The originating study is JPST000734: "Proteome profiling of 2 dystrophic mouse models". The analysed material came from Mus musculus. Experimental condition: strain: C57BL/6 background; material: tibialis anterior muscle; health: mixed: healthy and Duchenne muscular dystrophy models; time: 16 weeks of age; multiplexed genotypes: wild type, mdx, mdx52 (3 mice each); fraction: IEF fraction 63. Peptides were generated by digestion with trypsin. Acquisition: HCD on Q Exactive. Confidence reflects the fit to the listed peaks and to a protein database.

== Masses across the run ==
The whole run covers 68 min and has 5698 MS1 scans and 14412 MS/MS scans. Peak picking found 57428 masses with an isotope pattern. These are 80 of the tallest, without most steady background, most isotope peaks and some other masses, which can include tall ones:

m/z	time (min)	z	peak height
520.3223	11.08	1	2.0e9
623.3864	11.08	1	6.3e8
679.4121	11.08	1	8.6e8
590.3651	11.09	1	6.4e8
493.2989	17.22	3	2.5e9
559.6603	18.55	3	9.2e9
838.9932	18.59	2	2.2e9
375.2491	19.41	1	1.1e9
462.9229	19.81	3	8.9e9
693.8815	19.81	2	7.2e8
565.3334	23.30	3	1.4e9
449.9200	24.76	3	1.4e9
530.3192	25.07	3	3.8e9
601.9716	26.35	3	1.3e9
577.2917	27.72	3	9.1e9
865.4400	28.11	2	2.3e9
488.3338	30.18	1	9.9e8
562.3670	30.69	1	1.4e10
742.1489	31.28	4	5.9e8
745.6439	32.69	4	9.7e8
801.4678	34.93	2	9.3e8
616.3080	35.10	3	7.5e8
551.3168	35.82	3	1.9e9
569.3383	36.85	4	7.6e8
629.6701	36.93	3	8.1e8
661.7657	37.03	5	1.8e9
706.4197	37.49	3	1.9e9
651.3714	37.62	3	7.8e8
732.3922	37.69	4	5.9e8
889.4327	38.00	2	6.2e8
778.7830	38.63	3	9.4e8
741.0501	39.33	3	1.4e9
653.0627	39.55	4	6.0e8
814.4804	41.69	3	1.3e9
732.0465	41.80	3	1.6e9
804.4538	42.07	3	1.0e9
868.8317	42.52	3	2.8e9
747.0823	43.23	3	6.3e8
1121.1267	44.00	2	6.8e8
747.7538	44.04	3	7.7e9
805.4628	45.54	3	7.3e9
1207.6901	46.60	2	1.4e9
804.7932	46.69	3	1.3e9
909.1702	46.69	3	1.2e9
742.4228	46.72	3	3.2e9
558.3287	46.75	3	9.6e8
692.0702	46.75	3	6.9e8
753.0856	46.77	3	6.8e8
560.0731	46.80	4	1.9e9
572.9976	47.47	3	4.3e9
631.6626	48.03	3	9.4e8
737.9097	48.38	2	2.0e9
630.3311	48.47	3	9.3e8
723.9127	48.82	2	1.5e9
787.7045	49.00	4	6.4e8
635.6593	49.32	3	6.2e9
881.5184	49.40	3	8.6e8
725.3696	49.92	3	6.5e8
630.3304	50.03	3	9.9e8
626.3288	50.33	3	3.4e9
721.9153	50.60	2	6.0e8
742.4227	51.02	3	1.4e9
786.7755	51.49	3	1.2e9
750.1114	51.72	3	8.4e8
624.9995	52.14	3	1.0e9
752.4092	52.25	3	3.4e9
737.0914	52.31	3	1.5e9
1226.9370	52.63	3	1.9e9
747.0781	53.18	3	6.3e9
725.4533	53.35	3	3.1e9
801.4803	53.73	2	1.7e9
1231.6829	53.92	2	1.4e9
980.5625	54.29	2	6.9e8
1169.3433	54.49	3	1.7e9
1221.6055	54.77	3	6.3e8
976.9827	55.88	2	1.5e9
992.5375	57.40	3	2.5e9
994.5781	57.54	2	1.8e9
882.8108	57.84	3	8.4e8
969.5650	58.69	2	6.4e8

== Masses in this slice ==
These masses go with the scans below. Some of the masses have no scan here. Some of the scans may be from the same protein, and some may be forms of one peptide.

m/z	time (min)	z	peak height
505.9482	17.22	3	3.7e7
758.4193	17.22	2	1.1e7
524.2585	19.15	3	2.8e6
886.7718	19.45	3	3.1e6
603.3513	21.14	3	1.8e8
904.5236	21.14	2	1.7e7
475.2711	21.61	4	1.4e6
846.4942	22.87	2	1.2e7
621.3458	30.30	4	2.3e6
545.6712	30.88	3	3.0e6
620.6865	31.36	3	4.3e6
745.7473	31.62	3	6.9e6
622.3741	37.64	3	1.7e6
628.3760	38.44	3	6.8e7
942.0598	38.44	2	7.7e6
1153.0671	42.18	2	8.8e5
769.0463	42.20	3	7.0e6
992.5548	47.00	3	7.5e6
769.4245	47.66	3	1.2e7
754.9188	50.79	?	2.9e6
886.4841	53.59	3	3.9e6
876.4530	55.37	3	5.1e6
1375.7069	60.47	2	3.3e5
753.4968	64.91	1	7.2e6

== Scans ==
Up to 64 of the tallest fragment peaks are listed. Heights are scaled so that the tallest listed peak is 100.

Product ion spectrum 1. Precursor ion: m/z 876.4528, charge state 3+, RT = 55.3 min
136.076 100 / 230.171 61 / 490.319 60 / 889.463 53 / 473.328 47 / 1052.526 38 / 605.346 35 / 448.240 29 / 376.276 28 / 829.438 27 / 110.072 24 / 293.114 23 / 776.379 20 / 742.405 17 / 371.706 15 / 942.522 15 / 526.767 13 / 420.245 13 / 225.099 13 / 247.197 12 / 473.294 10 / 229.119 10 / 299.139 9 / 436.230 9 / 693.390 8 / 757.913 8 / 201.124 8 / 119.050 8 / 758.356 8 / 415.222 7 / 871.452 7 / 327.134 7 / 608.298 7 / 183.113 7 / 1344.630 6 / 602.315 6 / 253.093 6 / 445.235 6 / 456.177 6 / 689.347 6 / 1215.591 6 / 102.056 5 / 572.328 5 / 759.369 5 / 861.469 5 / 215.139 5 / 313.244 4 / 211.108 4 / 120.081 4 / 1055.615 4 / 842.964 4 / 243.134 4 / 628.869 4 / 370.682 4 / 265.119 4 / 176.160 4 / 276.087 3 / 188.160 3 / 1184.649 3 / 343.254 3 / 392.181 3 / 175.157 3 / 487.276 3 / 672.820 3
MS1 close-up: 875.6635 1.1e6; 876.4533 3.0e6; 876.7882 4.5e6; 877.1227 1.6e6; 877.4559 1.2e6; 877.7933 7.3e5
Suggested sequence: [+229.1629]-W[+31.9898]PGSSLYYEVEILSHDNK[+229.1629]
How sure: strong, 90%
Alternative assignments: none
Ions assigned:
mz,ion
102.06,imm E
110.07,imm H
136.08,imm Y
183.11,internal-SL-18
201.12,internal-SL
211.11,internal-EV-18
215.14,internal-EI-28
225.10,internal-SH
229.12,internal-EV
230.17,cleaved tag
243.13,internal-EI
253.09,internal-HD
265.12,internal-YE-28
293.11,internal-YE
299.14,internal-YY-28
327.13,internal-YY
371.71,y4(2+)
376.28,y1
392.18,internal-YEV
415.22,y5(2+)
420.25,a1
448.24,b1
456.18,internal-YYE
473.29,y2-17
490.32,y2
602.32,b3
605.35,y3
689.35,b4
742.41,y4
776.38,b5
829.44,y5
861.47,a6
871.45,b6-18
889.46,b6
942.52,y6
1052.53,b7
1055.62,y7
1184.65,y8
1215.59,b8
1344.63,b9

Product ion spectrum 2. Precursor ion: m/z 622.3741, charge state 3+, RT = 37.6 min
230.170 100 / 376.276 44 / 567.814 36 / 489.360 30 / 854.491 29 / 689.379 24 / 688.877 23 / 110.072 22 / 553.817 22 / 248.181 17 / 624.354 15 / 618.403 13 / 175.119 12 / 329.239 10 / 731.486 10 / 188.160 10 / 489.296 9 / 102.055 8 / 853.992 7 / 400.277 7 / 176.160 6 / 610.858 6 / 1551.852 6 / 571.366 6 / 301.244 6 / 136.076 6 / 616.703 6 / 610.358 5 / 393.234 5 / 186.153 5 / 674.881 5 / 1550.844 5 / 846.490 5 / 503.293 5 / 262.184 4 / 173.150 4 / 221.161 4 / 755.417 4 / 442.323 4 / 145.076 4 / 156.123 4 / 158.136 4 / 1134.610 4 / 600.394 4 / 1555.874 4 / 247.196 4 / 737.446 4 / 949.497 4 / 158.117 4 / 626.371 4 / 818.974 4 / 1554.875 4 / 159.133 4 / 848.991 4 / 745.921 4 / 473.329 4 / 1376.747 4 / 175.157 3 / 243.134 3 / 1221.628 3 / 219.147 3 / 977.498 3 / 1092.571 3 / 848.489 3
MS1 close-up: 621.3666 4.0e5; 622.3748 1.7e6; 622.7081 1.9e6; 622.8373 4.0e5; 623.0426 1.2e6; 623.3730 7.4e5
Suggested sequence: [+229.1629]-YK[+229.1629]D[-18.0106]GTELELK[+229.1629]
How sure: weak, 60%
Alternative assignments: [+229.1629]-YK[+229.1629]DGT[-18.0106]ELELK[+229.1629] [very weak, 25%]
Ions assigned for the leading candidate:
mz,ion
102.06,imm E
136.08,imm Y
230.17,cleaved tag
376.28,y1
393.23,b1
489.36,y2
503.29,b5(2+)
567.81,b6(2+)
600.39,y3-18
618.40,y3
624.35,b7(2+)
688.88,b8(2+)
689.38,b8(2+)+i
731.49,y4
1134.61,b6
1376.75,b8

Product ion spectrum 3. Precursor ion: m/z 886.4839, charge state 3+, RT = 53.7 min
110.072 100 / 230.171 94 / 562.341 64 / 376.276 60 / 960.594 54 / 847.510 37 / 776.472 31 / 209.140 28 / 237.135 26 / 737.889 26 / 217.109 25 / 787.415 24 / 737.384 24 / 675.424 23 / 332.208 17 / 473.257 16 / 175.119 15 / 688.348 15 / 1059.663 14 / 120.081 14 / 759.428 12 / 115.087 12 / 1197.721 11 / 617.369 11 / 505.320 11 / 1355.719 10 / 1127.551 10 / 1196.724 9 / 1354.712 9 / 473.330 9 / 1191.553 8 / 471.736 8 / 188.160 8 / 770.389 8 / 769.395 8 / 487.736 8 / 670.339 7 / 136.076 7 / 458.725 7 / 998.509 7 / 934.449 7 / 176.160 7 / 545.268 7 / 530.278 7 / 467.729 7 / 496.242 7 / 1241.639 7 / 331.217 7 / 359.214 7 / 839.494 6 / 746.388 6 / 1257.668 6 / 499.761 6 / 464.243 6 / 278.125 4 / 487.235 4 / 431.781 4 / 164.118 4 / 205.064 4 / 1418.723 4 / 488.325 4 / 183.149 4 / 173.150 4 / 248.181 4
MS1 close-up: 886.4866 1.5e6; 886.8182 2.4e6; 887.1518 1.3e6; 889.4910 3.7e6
Suggested sequence: [+229.1629]-EGNGTVM[+15.9949]GAELRHVLATLGEK[+229.1629] via the M+1 peak
How sure: strong, 90%
Alternative assignments: none
Ions assigned:
mz,ion
110.07,imm H
205.06,internal-M[+15.9949]G
209.14,internal-HV-28
230.17,cleaved tag
237.14,internal-HV
331.22,a1
359.21,b1
376.28,y1
505.32,y2
530.28,b3
562.34,y3
670.34,b5-18
675.42,y4
688.35,b5
770.39,b6-17
776.47,y5
787.42,b6
847.51,y6
934.45,b7
960.59,y7
998.51,b9-64
1059.66,y8
1127.55,b10-64
1191.55,b10
1196.72,y9
1197.72,y9+i

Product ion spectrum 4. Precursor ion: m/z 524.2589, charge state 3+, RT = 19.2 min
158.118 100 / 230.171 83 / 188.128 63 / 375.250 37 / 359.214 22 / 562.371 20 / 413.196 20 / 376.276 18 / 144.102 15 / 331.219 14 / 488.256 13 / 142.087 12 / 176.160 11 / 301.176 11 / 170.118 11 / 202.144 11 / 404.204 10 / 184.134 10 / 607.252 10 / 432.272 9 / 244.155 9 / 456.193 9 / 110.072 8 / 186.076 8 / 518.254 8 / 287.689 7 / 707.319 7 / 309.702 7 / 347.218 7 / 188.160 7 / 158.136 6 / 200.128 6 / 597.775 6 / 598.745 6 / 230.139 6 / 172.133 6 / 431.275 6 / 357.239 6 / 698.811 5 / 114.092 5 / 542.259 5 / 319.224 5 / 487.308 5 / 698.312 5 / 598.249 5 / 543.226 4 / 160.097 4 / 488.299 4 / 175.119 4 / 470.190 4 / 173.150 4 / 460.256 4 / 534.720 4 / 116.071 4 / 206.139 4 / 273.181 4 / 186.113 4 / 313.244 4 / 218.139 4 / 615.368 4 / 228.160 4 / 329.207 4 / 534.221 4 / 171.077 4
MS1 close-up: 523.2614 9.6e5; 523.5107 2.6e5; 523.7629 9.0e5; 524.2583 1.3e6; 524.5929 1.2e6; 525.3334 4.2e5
Suggested sequence: [+229.1629]-EEFEHQQK[+229.1629] with a calcium ion in place of two protons (+37.947 Da); the site is not settled
How sure: strong, 90%
Alternative assignments: none
Ions assigned:
mz,ion
110.07,imm H
230.17,cleaved tag
244.16,y2-17(2+)
331.22,a1
359.21,b1
376.28,y1
470.19,b5(2+)
487.31,y2-17
488.26,b2
518.25,precursor-18(3+)
534.22,b6(2+)
534.72,b6(2+)+i
542.26,y6(2+)
597.78,y7-18(2+)
598.25,b7(2+)
615.37,y3-17

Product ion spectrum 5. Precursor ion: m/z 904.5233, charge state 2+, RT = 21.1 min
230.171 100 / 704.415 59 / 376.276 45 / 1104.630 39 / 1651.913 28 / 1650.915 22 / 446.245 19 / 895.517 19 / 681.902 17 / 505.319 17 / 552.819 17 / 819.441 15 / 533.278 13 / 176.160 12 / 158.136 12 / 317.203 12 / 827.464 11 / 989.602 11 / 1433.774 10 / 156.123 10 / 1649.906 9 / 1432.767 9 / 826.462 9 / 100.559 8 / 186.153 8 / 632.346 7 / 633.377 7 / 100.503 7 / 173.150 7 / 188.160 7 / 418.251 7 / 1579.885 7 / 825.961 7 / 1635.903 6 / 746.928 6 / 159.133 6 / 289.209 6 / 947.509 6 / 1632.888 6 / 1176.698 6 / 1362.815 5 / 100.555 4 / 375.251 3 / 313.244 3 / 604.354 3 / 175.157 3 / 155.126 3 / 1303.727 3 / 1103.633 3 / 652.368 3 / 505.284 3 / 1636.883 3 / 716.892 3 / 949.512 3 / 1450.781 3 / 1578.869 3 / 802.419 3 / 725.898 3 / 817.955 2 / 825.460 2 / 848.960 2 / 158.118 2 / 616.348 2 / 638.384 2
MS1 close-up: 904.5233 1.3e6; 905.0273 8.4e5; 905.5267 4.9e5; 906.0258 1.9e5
Suggested sequence: [+229.1629]-SESVK[+229.1629]DAQEK[+229.1629]
How sure: very strong, 99%
Alternative assignments: none
Ions assigned:
mz,ion
230.17,cleaved tag
289.21,a1
317.20,b1
376.28,y1
418.25,a2
446.25,b2
505.28,a3
505.32,y2
533.28,b3
552.82,b6(2+)
604.35,a4
616.35,y3-17
632.35,b4
633.38,y3
638.38,y7(2+)
652.37,b8(2+)
681.90,y8(2+)
704.42,y4
716.89,b9(2+)
802.42,y5-17
819.44,y5
895.52,precursor-18(2+)
989.60,b5
1104.63,b6
1176.70,y6
1303.73,b8
1432.77,b9
1433.77,b9+i

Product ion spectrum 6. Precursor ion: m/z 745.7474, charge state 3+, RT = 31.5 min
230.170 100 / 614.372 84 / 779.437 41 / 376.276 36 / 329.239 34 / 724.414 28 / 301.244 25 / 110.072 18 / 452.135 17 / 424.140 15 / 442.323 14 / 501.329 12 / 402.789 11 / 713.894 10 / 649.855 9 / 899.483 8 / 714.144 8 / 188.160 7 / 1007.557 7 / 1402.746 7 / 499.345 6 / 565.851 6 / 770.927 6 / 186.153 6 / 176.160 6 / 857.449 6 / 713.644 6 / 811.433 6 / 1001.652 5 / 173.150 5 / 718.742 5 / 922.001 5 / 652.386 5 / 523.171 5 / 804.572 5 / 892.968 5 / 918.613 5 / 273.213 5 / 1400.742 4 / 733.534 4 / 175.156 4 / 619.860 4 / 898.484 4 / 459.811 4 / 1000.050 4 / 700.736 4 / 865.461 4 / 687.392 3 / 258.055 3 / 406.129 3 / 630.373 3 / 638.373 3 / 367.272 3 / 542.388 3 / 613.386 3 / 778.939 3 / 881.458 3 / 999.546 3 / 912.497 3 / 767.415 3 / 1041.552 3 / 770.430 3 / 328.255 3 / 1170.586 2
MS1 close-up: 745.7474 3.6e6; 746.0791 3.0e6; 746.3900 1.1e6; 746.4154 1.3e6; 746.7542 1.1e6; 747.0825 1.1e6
Suggested sequence: [+229.1629]-VLGN[+0.9840]PSNEEM[+15.9949]NAK[+229.1629]K[+229.1629]
How sure: very strong, 99%
Alternative assignments: none
Ions assigned:
mz,ion
230.17,cleaved tag
301.24,a1
329.24,b1
367.27,y2(2+)
376.28,y1
402.79,y3(2+)
406.13,internal-EEM[+15.9949]
442.32,b2
459.81,y4(2+)
499.35,b3
614.37,b4
724.41,precursor-64(3+)
733.53,y2
779.44,y10-64(2+)
804.57,y3
811.43,y10(2+)
912.50,b7
918.61,y4
1001.65,y5-64
1041.55,b8
1170.59,b9

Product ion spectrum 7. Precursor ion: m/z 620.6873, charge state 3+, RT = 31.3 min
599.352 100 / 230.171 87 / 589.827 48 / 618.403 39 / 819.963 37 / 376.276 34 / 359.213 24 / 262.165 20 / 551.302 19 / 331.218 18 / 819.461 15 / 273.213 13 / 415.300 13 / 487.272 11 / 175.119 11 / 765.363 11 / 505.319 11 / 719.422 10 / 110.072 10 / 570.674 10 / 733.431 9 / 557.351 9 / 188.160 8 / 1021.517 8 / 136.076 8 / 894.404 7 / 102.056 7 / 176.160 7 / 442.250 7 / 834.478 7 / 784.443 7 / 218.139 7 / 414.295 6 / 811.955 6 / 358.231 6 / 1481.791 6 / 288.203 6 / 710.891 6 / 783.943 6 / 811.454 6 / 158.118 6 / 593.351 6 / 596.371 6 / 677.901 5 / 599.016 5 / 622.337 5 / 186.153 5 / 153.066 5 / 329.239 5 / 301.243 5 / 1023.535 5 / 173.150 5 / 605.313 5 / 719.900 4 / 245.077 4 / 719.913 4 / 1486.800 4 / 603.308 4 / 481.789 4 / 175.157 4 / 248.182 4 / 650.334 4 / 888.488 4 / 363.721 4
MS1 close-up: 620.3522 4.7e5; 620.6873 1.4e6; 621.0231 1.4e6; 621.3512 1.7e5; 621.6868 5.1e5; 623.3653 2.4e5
Suggested sequence: [+229.1629]-EM[+15.9949]YK[+229.1629]TDLEK[+229.1629]
How sure: very strong, 99%
Alternative assignments: none
Ions assigned:
mz,ion
102.06,imm E
136.08,imm Y
230.17,cleaved tag
331.22,a1
359.21,b1
376.28,y1
442.25,b2-64
505.32,y2
596.37,y6(2+)
599.35,precursor-64(3+)
605.31,b3-64
618.40,y3
677.90,y7(2+)
733.43,y4
834.48,y5

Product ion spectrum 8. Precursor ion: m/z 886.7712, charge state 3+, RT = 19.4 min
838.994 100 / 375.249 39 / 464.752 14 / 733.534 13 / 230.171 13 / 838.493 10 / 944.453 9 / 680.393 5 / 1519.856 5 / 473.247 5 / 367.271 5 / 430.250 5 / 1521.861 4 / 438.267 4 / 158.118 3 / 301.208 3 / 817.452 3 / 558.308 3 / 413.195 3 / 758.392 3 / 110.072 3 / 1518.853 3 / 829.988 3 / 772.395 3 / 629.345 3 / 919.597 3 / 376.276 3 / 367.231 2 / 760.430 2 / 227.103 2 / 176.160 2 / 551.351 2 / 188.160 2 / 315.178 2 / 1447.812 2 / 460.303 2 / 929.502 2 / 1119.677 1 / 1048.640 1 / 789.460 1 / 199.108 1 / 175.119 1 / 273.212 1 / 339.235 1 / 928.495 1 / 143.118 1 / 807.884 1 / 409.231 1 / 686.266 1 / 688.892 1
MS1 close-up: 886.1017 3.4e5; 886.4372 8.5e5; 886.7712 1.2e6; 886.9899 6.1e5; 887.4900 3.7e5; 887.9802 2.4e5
Suggested sequence: [+229.1629]-HALEHPEPESEQN[+0.9840]GLERPGSGR via the M+2 peak
How sure: strong, 85%
Alternative assignments: none
Ions assigned:
mz,ion
110.07,imm H
175.12,y1
230.17,cleaved tag
315.18,y6(2+)
339.24,a1
367.23,b1
409.23,b5(2+)
438.27,b2
464.75,y9(2+)
473.25,y5
551.35,b3
629.35,y6
680.39,b4
758.39,y7
789.46,a5
817.45,b5
928.50,y9
929.50,y9+i

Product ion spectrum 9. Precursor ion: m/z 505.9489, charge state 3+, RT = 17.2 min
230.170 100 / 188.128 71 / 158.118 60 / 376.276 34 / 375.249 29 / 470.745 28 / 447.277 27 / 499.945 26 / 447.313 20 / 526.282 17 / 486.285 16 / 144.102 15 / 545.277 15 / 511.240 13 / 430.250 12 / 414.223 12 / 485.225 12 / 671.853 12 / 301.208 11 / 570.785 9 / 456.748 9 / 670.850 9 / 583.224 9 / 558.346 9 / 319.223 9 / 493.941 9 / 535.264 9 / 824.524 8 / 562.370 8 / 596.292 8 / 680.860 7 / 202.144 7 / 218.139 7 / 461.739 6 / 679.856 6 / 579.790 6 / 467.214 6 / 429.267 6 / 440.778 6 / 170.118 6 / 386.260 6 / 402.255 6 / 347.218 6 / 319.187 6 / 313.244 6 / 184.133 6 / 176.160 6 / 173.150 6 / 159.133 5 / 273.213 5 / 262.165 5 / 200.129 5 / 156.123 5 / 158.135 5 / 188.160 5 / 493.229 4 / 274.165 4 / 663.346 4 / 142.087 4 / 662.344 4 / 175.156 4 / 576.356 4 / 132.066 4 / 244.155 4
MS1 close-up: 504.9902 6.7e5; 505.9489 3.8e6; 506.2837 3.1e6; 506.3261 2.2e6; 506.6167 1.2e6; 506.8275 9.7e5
Suggested sequence: [+229.1629]-AEDK[+229.1629]EAK[+229.1629] + a calcium ion in place of two protons (+37.947 Da) (site open)
How sure: strong, 90%
Alternative assignments: none
Ions assigned:
mz,ion
230.17,cleaved tag
273.21,a1
301.21,b1
376.28,y1
402.26,a2
430.25,b2
447.31,y2
461.74,b4-18(2+)
470.75,b4(2+)
499.95,precursor-18(3+)
535.26,b5(2+)
558.35,y3-18
570.79,b6(2+)
576.36,y3
583.22,b3

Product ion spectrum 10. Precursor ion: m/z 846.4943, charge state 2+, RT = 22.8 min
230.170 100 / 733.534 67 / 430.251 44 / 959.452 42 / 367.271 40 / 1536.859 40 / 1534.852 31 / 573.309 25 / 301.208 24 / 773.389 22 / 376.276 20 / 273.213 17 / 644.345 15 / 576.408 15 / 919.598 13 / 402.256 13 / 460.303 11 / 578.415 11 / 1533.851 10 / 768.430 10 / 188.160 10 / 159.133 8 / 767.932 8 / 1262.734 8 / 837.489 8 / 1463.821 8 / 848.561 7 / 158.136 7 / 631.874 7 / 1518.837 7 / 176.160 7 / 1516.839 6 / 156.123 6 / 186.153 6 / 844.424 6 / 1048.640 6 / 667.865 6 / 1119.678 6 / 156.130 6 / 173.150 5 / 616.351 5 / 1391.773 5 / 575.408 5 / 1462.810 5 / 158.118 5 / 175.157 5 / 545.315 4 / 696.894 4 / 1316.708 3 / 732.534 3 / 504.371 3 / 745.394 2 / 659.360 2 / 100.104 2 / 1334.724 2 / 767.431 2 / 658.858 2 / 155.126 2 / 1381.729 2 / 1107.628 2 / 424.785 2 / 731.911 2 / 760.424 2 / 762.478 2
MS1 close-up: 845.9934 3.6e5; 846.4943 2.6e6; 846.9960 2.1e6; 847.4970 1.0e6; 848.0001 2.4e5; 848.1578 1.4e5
Suggested sequence: no confident match

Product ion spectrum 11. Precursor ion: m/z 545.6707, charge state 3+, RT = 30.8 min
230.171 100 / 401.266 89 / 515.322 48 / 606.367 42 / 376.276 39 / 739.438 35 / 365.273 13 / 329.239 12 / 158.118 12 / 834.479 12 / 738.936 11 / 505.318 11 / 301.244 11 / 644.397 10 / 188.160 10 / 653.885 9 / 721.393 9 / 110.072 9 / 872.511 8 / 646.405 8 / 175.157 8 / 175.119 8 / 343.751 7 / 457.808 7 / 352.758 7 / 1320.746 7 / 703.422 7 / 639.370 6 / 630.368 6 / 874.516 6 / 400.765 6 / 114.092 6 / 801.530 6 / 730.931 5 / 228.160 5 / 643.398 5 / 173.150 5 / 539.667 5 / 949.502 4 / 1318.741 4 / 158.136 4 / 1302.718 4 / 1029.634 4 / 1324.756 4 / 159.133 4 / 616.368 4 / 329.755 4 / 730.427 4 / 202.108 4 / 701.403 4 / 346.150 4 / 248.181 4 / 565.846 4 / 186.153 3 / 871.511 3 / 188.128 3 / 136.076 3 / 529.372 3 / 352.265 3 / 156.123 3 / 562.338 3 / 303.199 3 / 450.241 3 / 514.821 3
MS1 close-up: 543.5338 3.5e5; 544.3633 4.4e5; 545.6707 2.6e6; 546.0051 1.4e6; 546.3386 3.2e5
Suggested sequence: [+229.1629]-VK[+229.1629]DLDTEK[+229.1629]
How sure: very strong, 99%
Alternative assignments: none
Ions assigned:
mz,ion
230.17,cleaved tag
301.24,a1
329.24,b1
343.75,b2(2+)
376.28,y1
401.27,b3(2+)
457.81,b4(2+)
505.32,y2
515.32,b5(2+)
539.67,precursor-18(3+)
565.85,b6(2+)
606.37,y3
630.37,b7(2+)
653.89,y7(2+)
701.40,internal-K[+229.1629]DLD
721.39,y4
801.53,b3
834.48,y5
949.50,y6
1029.63,b5

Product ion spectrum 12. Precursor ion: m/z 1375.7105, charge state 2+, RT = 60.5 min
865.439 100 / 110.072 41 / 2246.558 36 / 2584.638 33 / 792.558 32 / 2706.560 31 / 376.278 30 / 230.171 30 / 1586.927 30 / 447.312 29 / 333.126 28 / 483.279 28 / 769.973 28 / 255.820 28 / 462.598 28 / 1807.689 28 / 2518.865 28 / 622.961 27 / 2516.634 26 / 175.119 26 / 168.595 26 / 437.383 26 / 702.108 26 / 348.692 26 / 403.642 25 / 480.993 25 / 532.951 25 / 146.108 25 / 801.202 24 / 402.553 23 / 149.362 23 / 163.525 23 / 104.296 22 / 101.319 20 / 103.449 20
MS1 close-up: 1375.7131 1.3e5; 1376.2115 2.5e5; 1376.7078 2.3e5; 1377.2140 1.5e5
Suggested sequence: no reliable match

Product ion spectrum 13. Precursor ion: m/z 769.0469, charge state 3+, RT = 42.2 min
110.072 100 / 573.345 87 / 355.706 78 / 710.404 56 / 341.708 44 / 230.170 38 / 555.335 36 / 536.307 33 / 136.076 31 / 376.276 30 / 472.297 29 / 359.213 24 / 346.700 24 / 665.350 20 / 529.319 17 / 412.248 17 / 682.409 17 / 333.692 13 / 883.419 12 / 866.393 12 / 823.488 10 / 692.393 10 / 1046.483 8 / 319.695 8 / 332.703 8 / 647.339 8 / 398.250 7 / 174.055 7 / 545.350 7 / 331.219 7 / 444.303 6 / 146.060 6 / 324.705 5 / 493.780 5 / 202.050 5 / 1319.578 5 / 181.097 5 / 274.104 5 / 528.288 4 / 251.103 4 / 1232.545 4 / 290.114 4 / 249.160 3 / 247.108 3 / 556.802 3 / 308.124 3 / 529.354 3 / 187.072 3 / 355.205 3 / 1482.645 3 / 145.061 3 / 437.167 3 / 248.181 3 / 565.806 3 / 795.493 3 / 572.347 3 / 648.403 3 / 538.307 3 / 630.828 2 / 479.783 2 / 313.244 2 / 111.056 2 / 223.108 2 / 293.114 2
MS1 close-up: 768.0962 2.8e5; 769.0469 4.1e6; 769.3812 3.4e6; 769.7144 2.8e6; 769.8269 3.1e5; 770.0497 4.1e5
Suggested sequence: [+229.1629]-ELTHIYSGEYW[+31.9898]EC[+57.0215]K[+229.1629]
How sure: strong, 90%
Alternative assignments: none
Ions assigned:
mz,ion
110.07,imm H
136.08,imm Y
145.06,internal-SG
187.07,internal-GE
223.11,internal-YS-28
230.17,cleaved tag
251.10,internal-YS
274.10,internal-SGE
290.11,internal-YSG-18
293.11,internal-EY
308.12,internal-YSG
331.22,a1
346.70,b4-18(2+)
355.71,b4(2+)
359.21,b1
376.28,y1
412.25,b5(2+)
437.17,internal-YSGE
444.30,a2
472.30,b2
493.78,b6(2+)
528.29,b7-18(2+)
536.31,y2
545.35,a3
555.34,b3-18
556.80,b8-18(2+)
565.81,b8(2+)
573.35,b3
647.34,y3-18
665.35,y3
682.41,a4
692.39,b4-18
710.40,b4
795.49,a5
823.49,b5
866.39,y4-17
883.42,y4
1046.48,y5
1232.55,y7
1319.58,y8
1482.65,y9

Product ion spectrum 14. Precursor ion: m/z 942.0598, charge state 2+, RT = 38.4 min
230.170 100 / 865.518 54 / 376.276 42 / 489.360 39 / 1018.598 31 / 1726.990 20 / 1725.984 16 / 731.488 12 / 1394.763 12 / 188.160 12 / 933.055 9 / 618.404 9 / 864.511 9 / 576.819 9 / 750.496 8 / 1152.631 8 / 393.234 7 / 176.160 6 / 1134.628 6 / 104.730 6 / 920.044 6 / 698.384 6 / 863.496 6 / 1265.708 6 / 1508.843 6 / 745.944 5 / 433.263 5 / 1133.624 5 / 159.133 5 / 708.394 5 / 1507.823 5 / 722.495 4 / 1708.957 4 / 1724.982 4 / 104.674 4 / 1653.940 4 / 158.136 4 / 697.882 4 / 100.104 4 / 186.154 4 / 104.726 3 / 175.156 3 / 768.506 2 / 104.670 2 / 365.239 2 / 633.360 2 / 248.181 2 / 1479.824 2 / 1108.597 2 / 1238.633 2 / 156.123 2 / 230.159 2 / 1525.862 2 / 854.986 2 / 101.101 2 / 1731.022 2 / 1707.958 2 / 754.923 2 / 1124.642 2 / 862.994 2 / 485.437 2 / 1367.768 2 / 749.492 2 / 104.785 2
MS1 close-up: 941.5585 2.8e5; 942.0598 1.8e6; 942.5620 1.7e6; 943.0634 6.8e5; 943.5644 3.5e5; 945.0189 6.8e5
Suggested sequence: [+229.1629]-YK[+229.1629]DGTELELK[+229.1629]
How sure: very strong, 99%
Alternative assignments: none
Ions assigned:
mz,ion
230.17,cleaved tag
365.24,a1
376.28,y1
393.23,b1
489.36,y2
576.82,b6(2+)
618.40,y3
633.36,b7(2+)
697.88,b8(2+)
698.38,b8(2+)+i
722.50,a2
731.49,y4
745.94,y9(2+)
750.50,b2
865.52,b3
933.06,precursor-18(2+)
1018.60,y7
1124.64,a6
1133.62,y8
1134.63,b6-18
1152.63,b6
1265.71,b7
1394.76,b8

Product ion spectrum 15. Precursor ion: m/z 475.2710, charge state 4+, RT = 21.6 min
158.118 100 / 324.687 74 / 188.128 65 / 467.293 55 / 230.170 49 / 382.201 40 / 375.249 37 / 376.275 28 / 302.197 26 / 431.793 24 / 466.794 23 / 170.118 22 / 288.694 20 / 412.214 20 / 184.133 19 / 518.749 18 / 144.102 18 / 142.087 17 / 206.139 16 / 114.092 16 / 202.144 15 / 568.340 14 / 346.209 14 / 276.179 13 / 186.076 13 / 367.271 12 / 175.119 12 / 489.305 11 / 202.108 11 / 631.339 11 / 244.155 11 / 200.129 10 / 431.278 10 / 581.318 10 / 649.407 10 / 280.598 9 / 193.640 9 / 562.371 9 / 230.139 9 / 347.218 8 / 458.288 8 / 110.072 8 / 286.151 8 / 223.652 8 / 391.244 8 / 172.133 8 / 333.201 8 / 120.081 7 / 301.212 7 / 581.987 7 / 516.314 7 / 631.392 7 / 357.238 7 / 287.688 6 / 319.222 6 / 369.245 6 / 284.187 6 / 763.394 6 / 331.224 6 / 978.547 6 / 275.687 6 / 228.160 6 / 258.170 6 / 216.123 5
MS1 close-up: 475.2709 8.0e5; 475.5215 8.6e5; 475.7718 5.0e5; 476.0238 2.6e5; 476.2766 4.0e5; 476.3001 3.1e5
Suggested sequence: [+229.1629]-RFN[+0.9840]DGTDEK[+229.1629]K[+229.1629]
How sure: very strong, 98%
Alternative assignments: none
Ions assigned:
mz,ion
120.08,imm F
193.64,b1(2+)
230.17,cleaved tag
258.17,b2-18(2+)
324.69,b3(2+)
367.27,y2(2+)
376.28,y1
382.20,b4(2+)
431.79,y3(2+)
489.31,y4(2+)
516.31,b2-17
518.75,b7(2+)
568.34,y6(2+)
631.34,b3-17
763.39,b4

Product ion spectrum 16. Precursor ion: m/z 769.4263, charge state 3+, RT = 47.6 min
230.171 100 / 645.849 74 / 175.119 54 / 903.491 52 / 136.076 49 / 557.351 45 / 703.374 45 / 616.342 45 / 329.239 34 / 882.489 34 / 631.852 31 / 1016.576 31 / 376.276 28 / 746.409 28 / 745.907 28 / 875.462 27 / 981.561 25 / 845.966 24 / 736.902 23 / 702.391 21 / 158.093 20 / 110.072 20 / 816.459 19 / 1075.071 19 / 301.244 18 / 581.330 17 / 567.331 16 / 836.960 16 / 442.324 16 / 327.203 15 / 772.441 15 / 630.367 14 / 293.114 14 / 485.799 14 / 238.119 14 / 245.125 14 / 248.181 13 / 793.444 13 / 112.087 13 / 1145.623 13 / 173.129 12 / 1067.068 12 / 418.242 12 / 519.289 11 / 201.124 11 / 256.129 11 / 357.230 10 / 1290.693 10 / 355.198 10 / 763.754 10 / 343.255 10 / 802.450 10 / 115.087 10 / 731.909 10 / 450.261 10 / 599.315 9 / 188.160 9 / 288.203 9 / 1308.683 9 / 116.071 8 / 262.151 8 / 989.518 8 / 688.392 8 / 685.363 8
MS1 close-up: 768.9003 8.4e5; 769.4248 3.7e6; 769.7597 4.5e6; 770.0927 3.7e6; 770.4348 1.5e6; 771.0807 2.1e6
Suggested sequence: [+229.1629]-VIDREGVYEISLSPTGVSR
How sure: very strong, 99%
Alternative assignments: none
Ions assigned:
mz,ion
112.09,imm R-17
136.08,imm Y
158.09,y1-17
173.13,internal-IS-28
175.12,y1
201.12,internal-IS
230.17,cleaved tag
238.12,internal-PTG-18
245.13,y2-17
256.13,internal-PTG
262.15,y2
293.11,internal-YE
301.24,a1
329.24,b1
355.20,internal-PTGV
357.23,b4(2+)
418.24,y4
442.32,b2
450.26,b6(2+)
519.29,y5
557.35,b3
581.33,b8(2+)
599.32,y6-17
616.34,y6
645.85,b9(2+)
685.36,y7-18
702.39,b10(2+)
703.37,y7
736.90,b11-18(2+)
745.91,b11(2+)
746.41,b11(2+)+i
763.75,precursor-17(3+)
793.44,b12-18(2+)
802.45,b12(2+)
816.46,y8
836.96,b13-18(2+)
845.97,b13(2+)
875.46,y16(2+)
882.49,b6-17
903.49,y9
981.56,b7-17
989.52,y18(2+)
1016.58,y10
1145.62,y11
1290.69,b9
1308.68,y12

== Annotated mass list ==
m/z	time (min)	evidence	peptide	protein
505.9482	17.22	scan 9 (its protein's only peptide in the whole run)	[+229.1629]-AEDK[+229.1629]EAK[+229.1629] + a calcium ion in place of two protons (+37.947 Da) (site open)	Asph (or a close relative) (rests on one peptide)
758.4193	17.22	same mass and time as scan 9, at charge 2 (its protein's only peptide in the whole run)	[+229.1629]-AEDK[+229.1629]EAK[+229.1629], carrying a calcium ion in place of two protons (+37.947 Da) at an undetermined site	Asph (or a close relative) (rests on one peptide)
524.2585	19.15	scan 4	[+229.1629]-EEFEHQQK[+229.1629] with a calcium ion in place of two protons (+37.947 Da) (unlocalised)	Hspa8
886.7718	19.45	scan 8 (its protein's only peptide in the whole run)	[+229.1629]-HALEHPEPESEQN[+0.9840]GLERPGSGR via the M+2 peak	Ankrd2 (rests on one peptide)
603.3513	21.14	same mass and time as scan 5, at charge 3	[+229.1629]-SESVK[+229.1629]DAQEK[+229.1629]	Tpm2
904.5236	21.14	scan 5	[+229.1629]-SESVK[+229.1629]DAQEK[+229.1629]	Tpm2
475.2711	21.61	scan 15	[+229.1629]-RFN[+0.9840]DGTDEK[+229.1629]K[+229.1629]	Atp5f1a
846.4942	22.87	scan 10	unknown	-
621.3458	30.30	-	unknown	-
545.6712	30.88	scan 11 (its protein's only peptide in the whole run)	[+229.1629]-VK[+229.1629]DLDTEK[+229.1629]	Plxnd1 (rests on one peptide)
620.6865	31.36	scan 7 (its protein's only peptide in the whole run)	[+229.1629]-EM[+15.9949]YK[+229.1629]TDLEK[+229.1629]	Anxa2 (rests on one peptide)
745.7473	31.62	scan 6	[+229.1629]-VLGN[+0.9840]PSNEEM[+15.9949]NAK[+229.1629]K[+229.1629]	Myl1
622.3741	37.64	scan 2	[+229.1629]-YK[+229.1629]D[-18.0106]GTELELK[+229.1629] (uncertain)	Lbr, if the peptide is right
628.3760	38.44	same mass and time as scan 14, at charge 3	[+229.1629]-YK[+229.1629]DGTELELK[+229.1629]	Lbr
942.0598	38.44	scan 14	[+229.1629]-YK[+229.1629]DGTELELK[+229.1629]	Lbr
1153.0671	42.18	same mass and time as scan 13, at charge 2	[+229.1629]-ELTHIYSGEYW[+31.9898]EC[+57.0215]K[+229.1629]	Osbp
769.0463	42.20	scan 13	[+229.1629]-ELTHIYSGEYW[+31.9898]EC[+57.0215]K[+229.1629]	Osbp
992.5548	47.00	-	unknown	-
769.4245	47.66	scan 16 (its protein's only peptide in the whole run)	[+229.1629]-VIDREGVYEISLSPTGVSR	Alkbh3 (rests on one peptide)
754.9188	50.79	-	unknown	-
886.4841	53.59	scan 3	[+229.1629]-EGNGTVM[+15.9949]GAELRHVLATLGEK[+229.1629] via the M+1 peak	Myl1
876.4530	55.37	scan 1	[+229.1629]-W[+31.9898]PGSSLYYEVEILSHDNK[+229.1629]	Lbr
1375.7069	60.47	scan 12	unknown	-
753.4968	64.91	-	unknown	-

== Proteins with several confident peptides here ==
- Scans 1 and 14: 2 peptides of Delta(14)-sterol reductase LBR (Lbr, Q3U9G9). These scans cover residues 16-33 and 41-50 of its 626 residues. Scan 2 may belong here too.
- Scans 3 and 6: 2 peptides of Myosin light chain 1/3, skeletal muscle isoform (Myl1, P05977). These scans cover residues 88-101 and 136-156 of its 188 residues.